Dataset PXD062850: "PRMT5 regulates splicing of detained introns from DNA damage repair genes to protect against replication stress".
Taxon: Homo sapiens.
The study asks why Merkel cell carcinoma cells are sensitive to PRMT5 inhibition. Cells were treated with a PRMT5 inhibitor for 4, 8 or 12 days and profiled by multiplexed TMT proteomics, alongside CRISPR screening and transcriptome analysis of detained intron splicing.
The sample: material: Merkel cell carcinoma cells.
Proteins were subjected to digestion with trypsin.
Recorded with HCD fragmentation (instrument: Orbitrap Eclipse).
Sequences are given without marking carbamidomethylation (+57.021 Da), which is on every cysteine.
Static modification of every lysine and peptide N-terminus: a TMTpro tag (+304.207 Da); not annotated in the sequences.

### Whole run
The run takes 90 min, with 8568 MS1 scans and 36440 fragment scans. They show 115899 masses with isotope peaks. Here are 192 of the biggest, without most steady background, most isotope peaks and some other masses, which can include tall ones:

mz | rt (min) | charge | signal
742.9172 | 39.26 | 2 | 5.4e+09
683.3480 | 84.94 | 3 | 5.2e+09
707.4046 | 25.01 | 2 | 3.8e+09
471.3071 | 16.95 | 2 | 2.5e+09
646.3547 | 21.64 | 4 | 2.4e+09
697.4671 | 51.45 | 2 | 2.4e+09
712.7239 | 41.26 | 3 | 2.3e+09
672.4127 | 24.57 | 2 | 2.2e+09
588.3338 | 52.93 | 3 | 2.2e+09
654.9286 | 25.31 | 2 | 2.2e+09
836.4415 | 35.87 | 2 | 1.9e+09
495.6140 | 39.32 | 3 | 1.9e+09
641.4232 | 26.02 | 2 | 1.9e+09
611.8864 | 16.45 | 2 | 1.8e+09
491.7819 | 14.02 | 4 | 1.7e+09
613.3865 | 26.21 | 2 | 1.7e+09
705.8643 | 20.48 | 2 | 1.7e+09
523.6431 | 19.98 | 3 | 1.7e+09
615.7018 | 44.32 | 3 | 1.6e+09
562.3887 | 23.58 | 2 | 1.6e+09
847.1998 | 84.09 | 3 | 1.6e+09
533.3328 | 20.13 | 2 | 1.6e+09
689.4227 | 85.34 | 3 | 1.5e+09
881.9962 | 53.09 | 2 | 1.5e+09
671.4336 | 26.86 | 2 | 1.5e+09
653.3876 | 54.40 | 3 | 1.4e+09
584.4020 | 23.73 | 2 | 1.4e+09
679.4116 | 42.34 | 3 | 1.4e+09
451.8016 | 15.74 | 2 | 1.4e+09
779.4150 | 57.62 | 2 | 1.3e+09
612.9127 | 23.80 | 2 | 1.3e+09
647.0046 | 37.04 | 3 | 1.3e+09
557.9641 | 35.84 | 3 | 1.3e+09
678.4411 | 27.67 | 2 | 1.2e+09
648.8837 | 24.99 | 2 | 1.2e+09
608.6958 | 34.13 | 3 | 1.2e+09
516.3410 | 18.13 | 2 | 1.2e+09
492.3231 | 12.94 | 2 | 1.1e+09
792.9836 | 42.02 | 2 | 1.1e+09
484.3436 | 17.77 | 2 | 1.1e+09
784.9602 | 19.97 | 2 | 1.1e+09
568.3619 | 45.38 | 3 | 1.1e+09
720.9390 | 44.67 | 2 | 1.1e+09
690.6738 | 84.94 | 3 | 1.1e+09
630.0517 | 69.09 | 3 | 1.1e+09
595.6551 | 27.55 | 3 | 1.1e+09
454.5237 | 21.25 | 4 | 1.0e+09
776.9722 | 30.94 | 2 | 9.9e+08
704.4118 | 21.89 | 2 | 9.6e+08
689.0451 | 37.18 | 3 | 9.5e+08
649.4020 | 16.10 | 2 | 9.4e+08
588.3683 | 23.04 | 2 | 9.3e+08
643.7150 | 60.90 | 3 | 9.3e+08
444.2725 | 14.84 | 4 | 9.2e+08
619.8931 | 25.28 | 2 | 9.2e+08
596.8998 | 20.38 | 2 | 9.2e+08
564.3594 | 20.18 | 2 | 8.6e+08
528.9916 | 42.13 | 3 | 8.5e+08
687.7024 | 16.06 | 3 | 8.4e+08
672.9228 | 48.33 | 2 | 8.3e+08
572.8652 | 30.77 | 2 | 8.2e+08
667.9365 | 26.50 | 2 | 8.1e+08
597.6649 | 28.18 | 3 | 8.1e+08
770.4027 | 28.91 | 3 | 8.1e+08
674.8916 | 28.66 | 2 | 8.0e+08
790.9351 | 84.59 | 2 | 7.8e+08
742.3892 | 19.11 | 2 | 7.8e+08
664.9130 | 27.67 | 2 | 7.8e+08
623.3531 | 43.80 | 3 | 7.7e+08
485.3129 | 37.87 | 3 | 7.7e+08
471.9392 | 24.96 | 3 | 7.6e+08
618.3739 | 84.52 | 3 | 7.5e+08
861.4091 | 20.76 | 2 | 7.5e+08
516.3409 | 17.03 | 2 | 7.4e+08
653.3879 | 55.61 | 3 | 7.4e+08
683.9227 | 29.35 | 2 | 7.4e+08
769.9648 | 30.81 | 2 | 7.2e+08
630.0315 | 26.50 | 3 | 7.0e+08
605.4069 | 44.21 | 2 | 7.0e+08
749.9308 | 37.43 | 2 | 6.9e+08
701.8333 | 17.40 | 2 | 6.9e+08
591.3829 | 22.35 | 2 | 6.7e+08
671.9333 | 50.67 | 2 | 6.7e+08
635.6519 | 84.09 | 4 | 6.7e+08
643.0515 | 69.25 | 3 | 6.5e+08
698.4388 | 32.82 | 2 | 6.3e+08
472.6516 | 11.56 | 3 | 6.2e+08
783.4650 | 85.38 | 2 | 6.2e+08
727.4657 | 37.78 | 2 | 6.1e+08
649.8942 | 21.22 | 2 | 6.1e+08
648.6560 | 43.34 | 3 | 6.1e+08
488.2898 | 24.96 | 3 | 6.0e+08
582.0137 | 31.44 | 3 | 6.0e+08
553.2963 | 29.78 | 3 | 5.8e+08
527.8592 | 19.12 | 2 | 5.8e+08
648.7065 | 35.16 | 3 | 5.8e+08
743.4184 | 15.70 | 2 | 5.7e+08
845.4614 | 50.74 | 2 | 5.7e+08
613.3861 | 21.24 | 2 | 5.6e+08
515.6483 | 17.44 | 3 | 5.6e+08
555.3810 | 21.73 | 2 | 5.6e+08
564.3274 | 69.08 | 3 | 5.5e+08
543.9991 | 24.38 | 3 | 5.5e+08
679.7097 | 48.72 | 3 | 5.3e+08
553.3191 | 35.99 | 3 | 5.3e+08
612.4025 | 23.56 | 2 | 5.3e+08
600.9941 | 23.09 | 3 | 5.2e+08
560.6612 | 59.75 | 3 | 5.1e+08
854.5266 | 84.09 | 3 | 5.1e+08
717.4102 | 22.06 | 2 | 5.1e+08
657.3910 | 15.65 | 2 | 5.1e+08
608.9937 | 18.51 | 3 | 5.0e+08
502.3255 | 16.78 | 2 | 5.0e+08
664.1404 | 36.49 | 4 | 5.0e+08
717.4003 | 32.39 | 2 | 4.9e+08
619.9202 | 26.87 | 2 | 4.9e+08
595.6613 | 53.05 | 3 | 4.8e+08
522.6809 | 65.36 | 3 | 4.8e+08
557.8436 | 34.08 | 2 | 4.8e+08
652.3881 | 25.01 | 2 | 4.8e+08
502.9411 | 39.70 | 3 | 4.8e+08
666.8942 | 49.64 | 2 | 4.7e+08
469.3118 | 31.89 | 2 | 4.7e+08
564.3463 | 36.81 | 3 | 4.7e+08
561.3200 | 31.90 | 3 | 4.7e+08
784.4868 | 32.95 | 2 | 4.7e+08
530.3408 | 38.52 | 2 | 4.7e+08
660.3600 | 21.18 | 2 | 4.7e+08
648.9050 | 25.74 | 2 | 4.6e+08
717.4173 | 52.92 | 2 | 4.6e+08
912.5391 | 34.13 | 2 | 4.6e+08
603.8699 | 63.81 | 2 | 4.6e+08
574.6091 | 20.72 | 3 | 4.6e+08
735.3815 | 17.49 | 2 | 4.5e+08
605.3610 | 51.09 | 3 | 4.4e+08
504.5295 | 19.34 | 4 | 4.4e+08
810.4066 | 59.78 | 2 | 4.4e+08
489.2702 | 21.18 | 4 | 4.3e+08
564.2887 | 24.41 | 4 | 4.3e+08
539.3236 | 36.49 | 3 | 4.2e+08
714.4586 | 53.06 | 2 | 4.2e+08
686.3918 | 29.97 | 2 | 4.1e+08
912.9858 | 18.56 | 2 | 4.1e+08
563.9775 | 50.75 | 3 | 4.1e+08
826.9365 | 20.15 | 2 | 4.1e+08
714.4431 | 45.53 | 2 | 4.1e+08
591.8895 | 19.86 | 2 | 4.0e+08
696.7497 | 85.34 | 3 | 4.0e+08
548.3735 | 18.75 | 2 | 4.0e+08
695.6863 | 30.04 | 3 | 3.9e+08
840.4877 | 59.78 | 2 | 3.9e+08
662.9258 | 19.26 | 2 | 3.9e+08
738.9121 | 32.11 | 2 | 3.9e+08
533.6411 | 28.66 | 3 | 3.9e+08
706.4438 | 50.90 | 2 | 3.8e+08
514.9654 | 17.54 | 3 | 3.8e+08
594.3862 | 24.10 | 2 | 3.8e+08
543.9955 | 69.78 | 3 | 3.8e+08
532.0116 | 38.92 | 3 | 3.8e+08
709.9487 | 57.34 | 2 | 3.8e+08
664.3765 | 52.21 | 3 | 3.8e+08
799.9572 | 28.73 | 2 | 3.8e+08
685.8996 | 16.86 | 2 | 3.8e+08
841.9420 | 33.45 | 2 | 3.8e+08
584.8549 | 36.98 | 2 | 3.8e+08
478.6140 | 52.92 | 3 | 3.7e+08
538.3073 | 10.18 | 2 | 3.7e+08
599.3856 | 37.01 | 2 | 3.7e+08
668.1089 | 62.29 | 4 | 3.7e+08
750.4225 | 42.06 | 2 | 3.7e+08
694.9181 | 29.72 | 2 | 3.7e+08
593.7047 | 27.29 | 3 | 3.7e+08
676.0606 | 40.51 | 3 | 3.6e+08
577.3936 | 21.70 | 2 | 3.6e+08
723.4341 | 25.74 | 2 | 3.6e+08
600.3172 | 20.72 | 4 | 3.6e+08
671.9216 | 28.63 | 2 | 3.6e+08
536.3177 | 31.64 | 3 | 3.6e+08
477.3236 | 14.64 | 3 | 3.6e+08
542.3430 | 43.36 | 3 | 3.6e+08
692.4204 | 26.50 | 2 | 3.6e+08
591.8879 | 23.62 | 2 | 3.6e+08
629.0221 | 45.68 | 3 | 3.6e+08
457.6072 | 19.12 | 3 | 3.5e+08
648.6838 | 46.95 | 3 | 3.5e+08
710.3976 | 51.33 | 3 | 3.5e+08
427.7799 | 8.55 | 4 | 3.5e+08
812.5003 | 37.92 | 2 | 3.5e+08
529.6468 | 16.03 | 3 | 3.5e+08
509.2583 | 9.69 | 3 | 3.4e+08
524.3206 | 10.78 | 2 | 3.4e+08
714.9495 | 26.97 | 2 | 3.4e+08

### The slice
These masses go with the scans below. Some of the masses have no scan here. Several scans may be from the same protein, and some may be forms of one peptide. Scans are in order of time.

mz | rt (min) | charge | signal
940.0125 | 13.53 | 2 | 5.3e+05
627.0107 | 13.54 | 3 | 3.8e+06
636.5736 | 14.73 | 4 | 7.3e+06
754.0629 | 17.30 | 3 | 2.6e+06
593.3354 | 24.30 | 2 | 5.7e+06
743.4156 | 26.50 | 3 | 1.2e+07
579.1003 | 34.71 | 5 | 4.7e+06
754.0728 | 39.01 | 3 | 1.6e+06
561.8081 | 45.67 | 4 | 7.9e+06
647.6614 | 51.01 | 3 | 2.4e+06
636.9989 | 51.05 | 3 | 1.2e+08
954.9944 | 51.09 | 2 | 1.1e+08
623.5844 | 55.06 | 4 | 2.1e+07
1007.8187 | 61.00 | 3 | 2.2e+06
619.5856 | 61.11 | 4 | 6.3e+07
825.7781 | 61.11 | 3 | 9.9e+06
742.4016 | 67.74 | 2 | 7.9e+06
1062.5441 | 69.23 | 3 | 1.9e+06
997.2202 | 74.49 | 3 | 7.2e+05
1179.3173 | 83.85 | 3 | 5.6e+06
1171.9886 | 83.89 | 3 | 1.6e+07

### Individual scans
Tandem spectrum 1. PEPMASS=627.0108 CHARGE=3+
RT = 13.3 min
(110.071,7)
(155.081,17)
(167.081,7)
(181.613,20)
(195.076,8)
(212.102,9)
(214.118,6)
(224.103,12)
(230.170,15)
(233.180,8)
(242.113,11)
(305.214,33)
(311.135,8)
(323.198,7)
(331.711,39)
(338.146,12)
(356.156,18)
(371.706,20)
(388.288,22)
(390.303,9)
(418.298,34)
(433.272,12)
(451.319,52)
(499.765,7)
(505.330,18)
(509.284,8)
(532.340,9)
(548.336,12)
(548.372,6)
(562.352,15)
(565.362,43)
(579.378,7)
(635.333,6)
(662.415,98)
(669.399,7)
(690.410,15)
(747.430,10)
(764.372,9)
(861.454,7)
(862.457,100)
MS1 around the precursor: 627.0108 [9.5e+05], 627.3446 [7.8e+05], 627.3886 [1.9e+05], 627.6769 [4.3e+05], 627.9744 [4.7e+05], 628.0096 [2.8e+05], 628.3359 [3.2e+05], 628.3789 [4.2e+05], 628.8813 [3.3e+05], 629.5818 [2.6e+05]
Proposed sequence: LSGQGDPGSNPNK, probability 99%
From: Heterogeneous nuclear ribonucleoprotein L (HNRNPL, P14866)
Fragment matches: internal PG = 155.08, internal NP = 212.10, internal PGS-H2O = 224.10, internal PGS = 242.11, intact tag = 305.21, y3-NH3(2+) = 323.20, y3(2+) = 331.71, internal PGSN = 356.16, a1 = 390.30, b1 = 418.30, y1 = 451.32, b2 = 505.33, y7(2+) = 509.28, y2-NH3 = 548.34, b3 = 562.35, y2 = 565.36, y3 = 662.42, b4 = 690.41, b5 = 747.43, b6 = 862.46

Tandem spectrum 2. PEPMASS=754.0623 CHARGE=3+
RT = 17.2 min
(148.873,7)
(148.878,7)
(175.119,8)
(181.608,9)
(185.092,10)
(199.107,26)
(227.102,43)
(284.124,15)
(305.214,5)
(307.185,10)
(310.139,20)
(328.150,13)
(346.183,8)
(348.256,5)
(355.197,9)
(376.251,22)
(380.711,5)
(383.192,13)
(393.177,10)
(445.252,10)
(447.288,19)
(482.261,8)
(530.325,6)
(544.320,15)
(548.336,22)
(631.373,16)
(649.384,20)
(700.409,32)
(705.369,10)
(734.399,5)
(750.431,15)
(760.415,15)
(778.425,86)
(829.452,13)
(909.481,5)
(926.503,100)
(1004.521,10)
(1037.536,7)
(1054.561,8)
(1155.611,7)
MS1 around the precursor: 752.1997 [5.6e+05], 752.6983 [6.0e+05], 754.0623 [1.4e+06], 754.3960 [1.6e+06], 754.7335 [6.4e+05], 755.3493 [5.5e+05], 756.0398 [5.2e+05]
Proposed sequence: AATTEPETTQPEGVVVNGR, probability 99%
From: Beta-adducin (ADD2, P35612)
Fragment matches: y1 = 175.12, internal EP-CO = 199.11, internal EP = 227.10, internal PEG = 284.12, intact tag = 305.21, internal TEP-H2O = 310.14, internal TEP = 328.15, y3 = 346.18, a1 = 348.26, b1 = 376.25, internal PEGV = 383.19, y4 = 445.25, b2 = 447.29, internal PEGVV = 482.26, b3-H2O = 530.33, y5 = 544.32, b3 = 548.34, b4-H2O = 631.37, b4 = 649.38, y7 = 700.41, a5 = 750.43, b5-H2O = 760.42, b5 = 778.43, y8 = 829.45, y9-NH3 = 909.48, y9 = 926.50, b7 = 1004.52, y10-NH3 = 1037.54, y10 = 1054.56, y11 = 1155.61

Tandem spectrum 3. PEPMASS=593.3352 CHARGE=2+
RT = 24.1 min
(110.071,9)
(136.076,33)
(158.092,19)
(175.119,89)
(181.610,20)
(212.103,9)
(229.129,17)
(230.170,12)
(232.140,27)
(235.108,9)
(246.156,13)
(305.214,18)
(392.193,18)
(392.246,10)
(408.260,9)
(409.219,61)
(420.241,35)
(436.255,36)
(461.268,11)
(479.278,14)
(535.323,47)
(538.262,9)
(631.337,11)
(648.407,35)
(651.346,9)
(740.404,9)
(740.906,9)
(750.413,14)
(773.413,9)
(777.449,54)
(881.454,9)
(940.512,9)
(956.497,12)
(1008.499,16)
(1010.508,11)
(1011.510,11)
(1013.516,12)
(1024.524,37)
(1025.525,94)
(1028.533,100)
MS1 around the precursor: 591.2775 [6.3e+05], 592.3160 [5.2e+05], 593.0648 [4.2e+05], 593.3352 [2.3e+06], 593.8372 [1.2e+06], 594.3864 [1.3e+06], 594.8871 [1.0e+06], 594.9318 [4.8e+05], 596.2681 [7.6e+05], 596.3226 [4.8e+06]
Proposed sequence: MVIEYAR, probability 99%
From: Beta-hexosaminidase subunit beta (HEXB, P07686)
Fragment matches: imm Y = 136.08, y1-NH3 = 158.09, y1 = 175.12, y2-NH3 = 229.13, internal YA = 235.11, y2 = 246.16, intact tag = 305.21, y3-NH3 = 392.19, a1 = 408.26, y3 = 409.22, b1 = 436.26, b2 = 535.32, y4 = 538.26, b3 = 648.41, y5 = 651.35, y6 = 750.41, b4 = 777.45, b5 = 940.51

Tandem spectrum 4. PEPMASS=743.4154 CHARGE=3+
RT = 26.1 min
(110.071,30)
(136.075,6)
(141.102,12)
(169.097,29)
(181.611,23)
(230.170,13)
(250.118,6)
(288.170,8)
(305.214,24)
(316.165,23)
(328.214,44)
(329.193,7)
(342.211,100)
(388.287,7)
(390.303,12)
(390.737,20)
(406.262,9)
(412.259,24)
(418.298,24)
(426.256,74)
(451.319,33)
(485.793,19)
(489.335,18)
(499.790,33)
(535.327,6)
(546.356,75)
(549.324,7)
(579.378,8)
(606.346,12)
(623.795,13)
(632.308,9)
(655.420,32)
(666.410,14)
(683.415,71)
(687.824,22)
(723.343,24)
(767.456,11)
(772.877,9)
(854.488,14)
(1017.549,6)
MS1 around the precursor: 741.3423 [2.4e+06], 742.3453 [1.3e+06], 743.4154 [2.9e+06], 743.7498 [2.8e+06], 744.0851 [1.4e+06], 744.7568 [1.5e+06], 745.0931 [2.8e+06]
Proposed sequence: IAGHPAFVNYSTSQK, probability 99%
From: Heterogeneous nuclear ribonucleoprotein L (HNRNPL, P14866)
Fragment matches: imm H = 110.07, imm Y = 136.08, internal PA-CO = 141.10, internal PA = 169.10, intact tag = 305.21, internal PAF = 316.17, b4(2+) = 342.21, a1 = 390.30, b5(2+) = 390.74, b1 = 418.30, b6(2+) = 426.26, y1 = 451.32, b2 = 489.34, b7(2+) = 499.79, b3 = 546.36, b8(2+) = 549.32, y2 = 579.38, b9(2+) = 606.35, a4 = 655.42, y3 = 666.41, b4 = 683.42, y4 = 767.46, y5 = 854.49, y6 = 1017.55

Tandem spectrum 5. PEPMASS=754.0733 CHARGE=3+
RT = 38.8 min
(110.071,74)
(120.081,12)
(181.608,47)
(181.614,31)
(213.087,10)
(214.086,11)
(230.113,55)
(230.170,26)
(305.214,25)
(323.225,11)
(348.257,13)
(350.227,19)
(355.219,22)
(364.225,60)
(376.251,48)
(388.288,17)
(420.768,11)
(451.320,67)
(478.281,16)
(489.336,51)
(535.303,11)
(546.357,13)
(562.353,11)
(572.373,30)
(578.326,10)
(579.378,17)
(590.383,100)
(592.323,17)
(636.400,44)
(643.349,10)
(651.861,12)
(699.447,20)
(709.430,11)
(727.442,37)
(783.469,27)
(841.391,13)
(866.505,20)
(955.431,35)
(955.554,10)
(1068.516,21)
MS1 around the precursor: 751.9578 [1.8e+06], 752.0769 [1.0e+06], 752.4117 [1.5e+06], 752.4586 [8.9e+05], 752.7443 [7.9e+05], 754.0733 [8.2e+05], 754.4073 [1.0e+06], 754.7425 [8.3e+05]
Proposed sequence: AITHLN[Deamidated]NNFM[Oxidation]FGQK, probability 98%
From: Heterogeneous nuclear ribonucleoprotein L (HNRNPL, P14866)
Fragment matches: imm H = 110.07, imm F = 120.08, intact tag = 305.21, a1 = 348.26, b4-H2O(2+) = 355.22, b4(2+) = 364.23, b1 = 376.25, b5(2+) = 420.77, y1 = 451.32, b6(2+) = 478.28, b2 = 489.34, b7(2+) = 535.30, y2-NH3 = 562.35, b3-H2O = 572.37, y2 = 579.38, b3 = 590.38, b8(2+) = 592.32, y3 = 636.40, a4 = 699.45, b4-H2O = 709.43, b4 = 727.44, y4 = 783.47, y5-CH4SO = 866.51, b6 = 955.55

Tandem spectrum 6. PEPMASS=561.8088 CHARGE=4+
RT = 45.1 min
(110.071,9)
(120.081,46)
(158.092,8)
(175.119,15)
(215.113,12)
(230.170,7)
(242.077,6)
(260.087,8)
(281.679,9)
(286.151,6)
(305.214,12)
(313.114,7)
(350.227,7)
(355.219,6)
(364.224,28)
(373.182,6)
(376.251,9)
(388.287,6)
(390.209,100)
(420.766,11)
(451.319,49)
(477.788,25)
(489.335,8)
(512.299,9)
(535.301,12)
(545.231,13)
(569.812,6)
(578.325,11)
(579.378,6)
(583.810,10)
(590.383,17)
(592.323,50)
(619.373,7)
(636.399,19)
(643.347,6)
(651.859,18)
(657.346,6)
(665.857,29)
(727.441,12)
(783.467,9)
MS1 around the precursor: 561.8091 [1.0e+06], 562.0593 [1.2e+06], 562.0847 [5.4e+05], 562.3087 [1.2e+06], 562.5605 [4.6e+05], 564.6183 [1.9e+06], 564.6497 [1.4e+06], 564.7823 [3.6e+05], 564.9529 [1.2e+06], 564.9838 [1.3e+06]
Against scan 5, this peptide measures about 15.99 Da lighter. Recurring here: scan 5's b4(2+), b5(2+), b7(2+), b8(2+), y1, y2, y3 and y4.
Proposed sequence: AITHLNN[Deamidated]NFMFGQK, probability 75% / AITHLNNN[Deamidated]FMFGQK, probability 15% / AITHLN[Deamidated]NNFMFGQK, probability 10%
The doubt is over which residue is modified.
From: Heterogeneous nuclear ribonucleoprotein L (HNRNPL, P14866)
Fragment matches (first sequence): imm H = 110.07, imm F = 120.08, y2-NH3(2+) = 281.68, intact tag = 305.21, b4-H2O(2+) = 355.22, b4(2+) = 364.22, b1 = 376.25, b5(2+) = 420.77, y1 = 451.32, b6(2+) = 477.79, b2 = 489.34, b7(2+) = 535.30, y2 = 579.38, b8-NH3(2+) = 583.81, b3 = 590.38, b8(2+) = 592.32, y3-NH3 = 619.37, y3 = 636.40, b9-NH3(2+) = 657.35, b9(2+) = 665.86, b4 = 727.44, y4 = 783.47

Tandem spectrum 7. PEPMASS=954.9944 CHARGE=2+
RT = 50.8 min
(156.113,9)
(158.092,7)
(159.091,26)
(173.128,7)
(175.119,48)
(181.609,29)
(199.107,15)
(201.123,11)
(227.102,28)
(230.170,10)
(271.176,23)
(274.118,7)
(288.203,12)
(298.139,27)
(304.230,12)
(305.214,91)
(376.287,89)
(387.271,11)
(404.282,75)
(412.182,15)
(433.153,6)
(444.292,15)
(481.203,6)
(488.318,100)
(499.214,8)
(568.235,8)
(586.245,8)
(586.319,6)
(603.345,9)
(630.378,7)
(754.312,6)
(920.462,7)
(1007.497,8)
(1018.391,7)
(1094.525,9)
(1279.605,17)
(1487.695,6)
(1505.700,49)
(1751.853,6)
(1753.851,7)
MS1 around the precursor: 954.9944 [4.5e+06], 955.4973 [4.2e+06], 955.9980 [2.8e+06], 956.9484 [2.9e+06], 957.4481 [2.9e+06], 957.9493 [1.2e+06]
Proposed sequence: VPEANSSWMDTVIR, probability 99%
From: Dihydrolipoyllysine-residue acetyltransferase component of pyruvate dehydrogenase complex, mitochondrial (DLAT, P10515)
Fragment matches: y1-NH3 = 158.09, imm W = 159.09, internal TV-CO = 173.13, y1 = 175.12, internal PE-CO = 199.11, internal TV = 201.12, internal PE = 227.10, y2-NH3 = 271.18, internal SW = 274.12, y2 = 288.20, internal PEA = 298.14, intact tag = 305.21, a1 = 376.29, y3 = 387.27, b1 = 404.28, internal PEAN = 412.18, internal WMD = 433.15, y4 = 488.32, internal PEANS = 499.21, internal PEANSS = 586.25, y5-NH3 = 586.32, y5 = 603.35, b3 = 630.38, y7 = 920.46, y8 = 1007.50, y9 = 1094.53, y11 = 1279.61, y13-H2O = 1487.70, y13 = 1505.70

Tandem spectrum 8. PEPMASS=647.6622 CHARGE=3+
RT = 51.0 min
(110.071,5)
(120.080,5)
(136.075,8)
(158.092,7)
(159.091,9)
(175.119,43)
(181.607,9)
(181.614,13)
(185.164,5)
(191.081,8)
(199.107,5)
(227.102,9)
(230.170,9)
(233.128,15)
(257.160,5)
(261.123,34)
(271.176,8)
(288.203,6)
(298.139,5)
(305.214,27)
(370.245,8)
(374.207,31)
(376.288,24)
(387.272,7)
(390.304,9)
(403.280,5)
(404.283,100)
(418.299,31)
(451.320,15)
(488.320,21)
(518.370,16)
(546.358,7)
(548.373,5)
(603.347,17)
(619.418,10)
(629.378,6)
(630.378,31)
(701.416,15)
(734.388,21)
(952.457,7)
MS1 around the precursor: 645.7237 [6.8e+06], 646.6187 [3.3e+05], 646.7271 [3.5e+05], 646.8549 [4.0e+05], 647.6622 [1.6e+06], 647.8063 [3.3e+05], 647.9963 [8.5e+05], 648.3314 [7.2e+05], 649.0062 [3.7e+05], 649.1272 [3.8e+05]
Against scan 7, the neutral mass is about 31.99 Da heavier. Shared peaks include scan 7's b1, b3, y1, y2, y3, y4 and y5. Shifted by that mass: that scan's y7 to 952.46.
Proposed sequence: VPEANSSW[Dioxidation]MDTVIR, probability 90%
From: Dihydrolipoyllysine-residue acetyltransferase component of pyruvate dehydrogenase complex, mitochondrial (DLAT, P10515)
Fragment matches: y1-NH3 = 158.09, imm W = 159.09, y1 = 175.12, internal PE-CO = 199.11, internal PE = 227.10, y2-NH3 = 271.18, y2 = 288.20, internal PEA = 298.14, intact tag = 305.21, y3-NH3 = 370.25, a1 = 376.29, y3 = 387.27, b1 = 404.28, y4 = 488.32, y5 = 603.35, b3 = 630.38, b4 = 701.42, y6 = 734.39, y7 = 952.46

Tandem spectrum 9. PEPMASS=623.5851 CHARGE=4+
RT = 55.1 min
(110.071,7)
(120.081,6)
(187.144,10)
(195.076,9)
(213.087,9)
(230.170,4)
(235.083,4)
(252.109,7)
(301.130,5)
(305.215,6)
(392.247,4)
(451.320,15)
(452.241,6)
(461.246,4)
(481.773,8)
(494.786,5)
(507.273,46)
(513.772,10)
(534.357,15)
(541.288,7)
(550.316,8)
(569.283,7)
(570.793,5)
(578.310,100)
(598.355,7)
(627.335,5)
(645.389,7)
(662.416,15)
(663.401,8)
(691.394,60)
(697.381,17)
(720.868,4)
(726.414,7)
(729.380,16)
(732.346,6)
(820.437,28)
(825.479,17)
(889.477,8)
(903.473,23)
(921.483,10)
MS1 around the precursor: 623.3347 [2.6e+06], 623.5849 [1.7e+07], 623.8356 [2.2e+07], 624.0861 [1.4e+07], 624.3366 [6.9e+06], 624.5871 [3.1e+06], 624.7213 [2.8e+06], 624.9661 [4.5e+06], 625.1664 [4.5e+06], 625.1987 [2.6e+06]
Proposed sequence: SDALETLGFLNHYQM[Oxidation]K, probability 99%
From: Heterogeneous nuclear ribonucleoprotein L (HNRNPL, P14866)
Fragment matches: imm H = 110.07, imm F = 120.08, internal NH = 252.11, internal HY = 301.13, intact tag = 305.22, b1 = 392.25, y1 = 451.32, y5-CH4SO(2+) = 481.77, b2 = 507.27, y5(2+) = 513.77, y2-CH4SO = 534.36, a3 = 550.32, y6(2+) = 570.79, b3 = 578.31, y2 = 598.36, y7(2+) = 627.34, y3-CH4SO = 662.42, a4 = 663.40, b4 = 691.39, y9-CH4SO(2+) = 697.38, y9-NH3(2+) = 720.87, y3 = 726.41, y9(2+) = 729.38, b5 = 820.44, y4-CH4SO = 825.48, y4 = 889.48, b6-H2O = 903.47, b6 = 921.48

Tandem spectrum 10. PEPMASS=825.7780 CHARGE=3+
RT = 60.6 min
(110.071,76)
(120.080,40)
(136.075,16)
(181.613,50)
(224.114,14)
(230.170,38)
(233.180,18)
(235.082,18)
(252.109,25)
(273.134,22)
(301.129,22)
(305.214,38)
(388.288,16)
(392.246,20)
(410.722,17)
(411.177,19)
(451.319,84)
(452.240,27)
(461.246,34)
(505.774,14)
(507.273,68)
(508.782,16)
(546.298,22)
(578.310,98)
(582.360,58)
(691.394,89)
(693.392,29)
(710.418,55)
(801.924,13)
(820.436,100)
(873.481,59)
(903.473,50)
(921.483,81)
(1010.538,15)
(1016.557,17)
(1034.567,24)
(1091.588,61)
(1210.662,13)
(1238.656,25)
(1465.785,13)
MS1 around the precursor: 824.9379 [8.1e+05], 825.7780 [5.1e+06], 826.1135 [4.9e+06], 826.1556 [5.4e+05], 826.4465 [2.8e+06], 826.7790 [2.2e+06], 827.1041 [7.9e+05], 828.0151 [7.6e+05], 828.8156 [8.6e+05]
Compared with scan 9, the neutral mass is about 16.00 Da lighter. Shared peaks include scan 9's b1, b2, b3, b4, b5, b6 and y1. Shifted by that mass, divided by the ion's charge: scan 9's y2 to 582.36, y3 to 710.42, y4 to 873.48, y5(2+) to 505.77.
Proposed sequence: SDALETLGFLNHYQMK, probability 99%
From: Heterogeneous nuclear ribonucleoprotein L (HNRNPL, P14866)
Fragment matches: imm H = 110.07, imm F = 120.08, imm Y = 136.08, internal NH-CO = 224.11, internal NH = 252.11, internal HY-CO = 273.13, internal HY = 301.13, intact tag = 305.21, b1 = 392.25, y1 = 451.32, y5(2+) = 505.77, b2 = 507.27, b3 = 578.31, y2 = 582.36, b4 = 691.39, y3-NH3 = 693.39, y3 = 710.42, b12(2+) = 801.92, b5 = 820.44, y4 = 873.48, b6-H2O = 903.47, b6 = 921.48, y5 = 1010.54, b7-H2O = 1016.56, b7 = 1034.57, b8 = 1091.59, a9 = 1210.66, b9 = 1238.66, b11 = 1465.79

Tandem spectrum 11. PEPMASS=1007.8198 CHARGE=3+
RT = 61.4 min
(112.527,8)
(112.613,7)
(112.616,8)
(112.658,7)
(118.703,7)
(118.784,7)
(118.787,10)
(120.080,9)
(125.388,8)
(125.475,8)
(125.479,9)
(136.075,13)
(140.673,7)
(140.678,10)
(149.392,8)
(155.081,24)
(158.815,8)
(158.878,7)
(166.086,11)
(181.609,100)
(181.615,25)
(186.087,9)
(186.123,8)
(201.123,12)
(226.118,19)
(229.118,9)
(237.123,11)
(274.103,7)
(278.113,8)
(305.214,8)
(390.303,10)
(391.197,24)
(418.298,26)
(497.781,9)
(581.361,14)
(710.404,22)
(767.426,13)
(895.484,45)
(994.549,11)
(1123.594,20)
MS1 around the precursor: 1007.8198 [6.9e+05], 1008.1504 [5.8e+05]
Proposed sequence: no reliable match

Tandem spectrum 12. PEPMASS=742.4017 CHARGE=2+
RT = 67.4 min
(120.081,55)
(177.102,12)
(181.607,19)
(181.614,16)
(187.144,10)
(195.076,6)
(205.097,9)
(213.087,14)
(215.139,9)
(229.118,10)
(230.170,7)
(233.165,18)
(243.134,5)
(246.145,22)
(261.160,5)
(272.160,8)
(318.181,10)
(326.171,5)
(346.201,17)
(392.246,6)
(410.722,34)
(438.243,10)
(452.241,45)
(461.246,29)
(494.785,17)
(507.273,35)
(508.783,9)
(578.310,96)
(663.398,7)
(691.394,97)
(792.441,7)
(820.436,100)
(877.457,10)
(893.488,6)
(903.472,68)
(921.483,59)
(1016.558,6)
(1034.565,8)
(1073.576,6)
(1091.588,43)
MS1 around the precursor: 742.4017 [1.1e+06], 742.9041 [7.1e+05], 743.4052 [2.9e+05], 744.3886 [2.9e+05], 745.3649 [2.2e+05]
Against scan 10, the neutral mass is about 991.52 Da lighter. Shared peaks include that scan's b1, b2, b3, b4, b5, b6, b7 and b8.
Proposed sequence: SDALETLGFLN, probability 99%
From: Heterogeneous nuclear ribonucleoprotein L (HNRNPL, P14866)
Fragment matches: imm F = 120.08, internal GF-CO = 177.10, internal TL-CO = 187.14, internal GF = 205.10, internal TL = 215.14, y2-NH3 = 229.12, internal FL-CO = 233.17, internal LE = 243.13, y2 = 246.15, internal FL = 261.16, internal TLG = 272.16, internal LGF = 318.18, b1 = 392.25, b2 = 507.27, b3 = 578.31, a4 = 663.40, b4 = 691.39, a5 = 792.44, b5 = 820.44, a6 = 893.49, b6-H2O = 903.47, b6 = 921.48, b7-H2O = 1016.56, b7 = 1034.57, b8-H2O = 1073.58, b8 = 1091.59

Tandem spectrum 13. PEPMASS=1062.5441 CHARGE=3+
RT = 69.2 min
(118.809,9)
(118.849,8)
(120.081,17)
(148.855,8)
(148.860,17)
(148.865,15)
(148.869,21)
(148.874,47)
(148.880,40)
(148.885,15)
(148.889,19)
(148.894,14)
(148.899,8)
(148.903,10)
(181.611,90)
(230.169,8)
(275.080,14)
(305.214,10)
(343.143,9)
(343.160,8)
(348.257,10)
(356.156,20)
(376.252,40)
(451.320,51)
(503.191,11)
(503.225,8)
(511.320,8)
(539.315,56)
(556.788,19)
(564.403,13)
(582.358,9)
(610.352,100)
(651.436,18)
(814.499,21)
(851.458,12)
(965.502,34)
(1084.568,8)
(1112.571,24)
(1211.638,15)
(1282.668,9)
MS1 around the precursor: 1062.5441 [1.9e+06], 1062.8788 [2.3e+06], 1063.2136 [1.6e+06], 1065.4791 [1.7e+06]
Proposed sequence: AYAPSGNFVACGGLDNICSIYSLK, probability 99%
From: Guanine nucleotide-binding protein G(I)/G(S)/G(T) subunit beta-2 (GNB2, P62879)
Fragment matches: imm F = 120.08, internal CGG = 275.08, intact tag = 305.21, internal LDN = 343.16, a1 = 348.26, internal PSGN = 356.16, b1 = 376.25, y1 = 451.32, internal DNIC = 503.19, internal PSGNF = 503.23, a2 = 511.32, b2 = 539.32, y2 = 564.40, a3 = 582.36, b3 = 610.35, y3 = 651.44, y4 = 814.50, b6 = 851.46, b7 = 965.50, a8 = 1084.57, b8 = 1112.57, b9 = 1211.64, b10 = 1282.67

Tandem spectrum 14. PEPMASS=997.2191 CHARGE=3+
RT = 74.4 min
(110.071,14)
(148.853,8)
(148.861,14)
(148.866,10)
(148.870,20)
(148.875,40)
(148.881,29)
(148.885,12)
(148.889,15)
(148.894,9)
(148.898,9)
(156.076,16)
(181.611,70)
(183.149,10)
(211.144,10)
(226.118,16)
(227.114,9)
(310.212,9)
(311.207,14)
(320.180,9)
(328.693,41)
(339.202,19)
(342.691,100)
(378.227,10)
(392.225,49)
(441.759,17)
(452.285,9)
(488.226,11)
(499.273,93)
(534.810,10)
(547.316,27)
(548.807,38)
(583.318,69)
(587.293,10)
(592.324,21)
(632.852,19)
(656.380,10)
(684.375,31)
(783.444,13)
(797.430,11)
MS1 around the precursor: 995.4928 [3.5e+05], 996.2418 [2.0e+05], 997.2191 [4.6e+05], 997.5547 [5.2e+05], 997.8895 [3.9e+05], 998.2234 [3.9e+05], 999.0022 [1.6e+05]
Proposed sequence: QNHVVDVSVAVSTPAGLITPIVFNAH, probability 90%
From: Dihydrolipoyllysine-residue acetyltransferase component of pyruvate dehydrogenase complex, mitochondrial (DLAT, P10515)
Fragment matches: imm H = 110.07, y1 = 156.08, internal PI-CO = 183.15, internal PI = 211.14, internal PAG = 226.12, y2 = 227.11, internal PIV = 310.21, internal PAGL = 339.20, b3(2+) = 342.69, b4(2+) = 392.23, b5(2+) = 441.76, internal PAGLI = 452.29, y4 = 488.23, b6(2+) = 499.27, b2 = 547.32, b7(2+) = 548.81, b8-H2O(2+) = 583.32, y5 = 587.29, b8(2+) = 592.32, b9-H2O(2+) = 632.85, a3 = 656.38, b3 = 684.38, b4 = 783.44, y7 = 797.43

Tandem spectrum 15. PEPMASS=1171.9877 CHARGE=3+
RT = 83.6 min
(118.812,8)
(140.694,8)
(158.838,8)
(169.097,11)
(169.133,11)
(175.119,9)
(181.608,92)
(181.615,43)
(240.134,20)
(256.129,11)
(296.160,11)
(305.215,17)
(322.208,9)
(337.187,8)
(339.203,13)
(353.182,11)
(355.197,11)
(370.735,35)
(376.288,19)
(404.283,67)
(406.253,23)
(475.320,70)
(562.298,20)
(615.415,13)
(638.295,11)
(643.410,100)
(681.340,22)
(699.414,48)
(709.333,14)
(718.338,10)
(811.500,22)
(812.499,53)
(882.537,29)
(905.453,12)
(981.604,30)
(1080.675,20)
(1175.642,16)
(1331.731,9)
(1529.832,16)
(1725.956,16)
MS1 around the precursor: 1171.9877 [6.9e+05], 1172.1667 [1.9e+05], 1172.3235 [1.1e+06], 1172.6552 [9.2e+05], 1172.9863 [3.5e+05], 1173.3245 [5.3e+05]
Proposed sequence: VAPAPAAVVPPTGPGMAPVPTGVFTDIPISNIR, probability 90%
From: Dihydrolipoyllysine-residue acetyltransferase component of pyruvate dehydrogenase complex, mitochondrial (DLAT, P10515)
Fragment matches: internal AP = 169.10, y1 = 175.12, internal APA = 240.13, internal PTG = 256.13, internal PPT = 296.16, intact tag = 305.22, internal APAP = 337.19, internal PAAV = 339.20, internal PPTG = 353.18, internal VPTG = 355.20, a1 = 376.29, b1 = 404.28, b2 = 475.32, a4 = 615.42, b4 = 643.41, y6 = 699.41, b6 = 811.50, y7 = 812.50, b7 = 882.54, b8 = 981.60, b9 = 1080.68, y10 = 1175.64, y12 = 1331.73, y14 = 1529.83, y16 = 1725.96

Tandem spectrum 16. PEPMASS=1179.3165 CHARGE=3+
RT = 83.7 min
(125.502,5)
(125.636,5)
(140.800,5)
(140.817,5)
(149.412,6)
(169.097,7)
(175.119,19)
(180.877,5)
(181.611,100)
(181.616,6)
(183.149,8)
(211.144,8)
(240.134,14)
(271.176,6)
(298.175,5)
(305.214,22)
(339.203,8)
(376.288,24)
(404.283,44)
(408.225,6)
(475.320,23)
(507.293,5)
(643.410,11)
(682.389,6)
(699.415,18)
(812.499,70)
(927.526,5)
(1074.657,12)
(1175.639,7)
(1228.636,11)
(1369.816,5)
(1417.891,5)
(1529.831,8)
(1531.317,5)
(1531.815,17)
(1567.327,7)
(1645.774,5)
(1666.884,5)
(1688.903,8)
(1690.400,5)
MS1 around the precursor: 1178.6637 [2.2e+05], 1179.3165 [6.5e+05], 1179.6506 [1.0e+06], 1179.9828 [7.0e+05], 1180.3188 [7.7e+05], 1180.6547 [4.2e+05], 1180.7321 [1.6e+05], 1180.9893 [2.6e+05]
Proposed sequence: unknown

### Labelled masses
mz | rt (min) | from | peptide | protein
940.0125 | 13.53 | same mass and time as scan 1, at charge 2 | LSGQGDPGSNPNK | HNRNPL
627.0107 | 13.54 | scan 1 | LSGQGDPGSNPNK | HNRNPL
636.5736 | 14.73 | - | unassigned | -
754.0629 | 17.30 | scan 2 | AATTEPETTQPEGVVVNGR | ADD2
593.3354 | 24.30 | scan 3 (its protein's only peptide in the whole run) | MVIEYAR | HEXB (rests on one peptide)
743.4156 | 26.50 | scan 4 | IAGHPAFVNYSTSQK | HNRNPL
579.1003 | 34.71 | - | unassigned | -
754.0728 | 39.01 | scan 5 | AITHLN[Deamidated]NNFM[Oxidation]FGQK | HNRNPL
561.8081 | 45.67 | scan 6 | AITHLNN[Deamidated]NFMFGQK (site uncertain) | HNRNPL
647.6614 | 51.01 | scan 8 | VPEANSSW[Dioxidation]MDTVIR | DLAT
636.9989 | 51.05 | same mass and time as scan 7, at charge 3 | VPEANSSWMDTVIR | DLAT
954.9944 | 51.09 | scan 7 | VPEANSSWMDTVIR | DLAT
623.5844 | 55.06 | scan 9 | SDALETLGFLNHYQM[Oxidation]K | HNRNPL
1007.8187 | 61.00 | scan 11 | unassigned | -
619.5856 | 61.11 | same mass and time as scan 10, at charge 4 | SDALETLGFLNHYQMK | HNRNPL
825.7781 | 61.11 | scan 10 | SDALETLGFLNHYQMK | HNRNPL
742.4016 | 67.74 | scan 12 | SDALETLGFLN | HNRNPL
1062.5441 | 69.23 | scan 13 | AYAPSGNFVACGGLDNICSIYSLK | GNB2
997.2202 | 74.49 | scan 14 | QNHVVDVSVAVSTPAGLITPIVFNAH | DLAT
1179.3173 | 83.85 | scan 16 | unassigned | -
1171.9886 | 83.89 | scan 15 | VAPAPAAVVPPTGPGMAPVPTGVFTDIPISNIR | DLAT

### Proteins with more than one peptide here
- Scans 1, 4, 5, 6, 9, 10 and 12: 5 peptides of Heterogeneous nuclear ribonucleoprotein L (HNRNPL, P14866). These scans cover residues 164-178, 290-302, 435-448 and 553-568 of its 589 residues.
- Scans 7, 8, 14 and 15: 3 peptides of Dihydrolipoyllysine-residue acetyltransferase component of pyruvate dehydrogenase complex, mitochondrial (DLAT, P10515). These scans cover residues 397-429 and 491-530 of its 647 residues.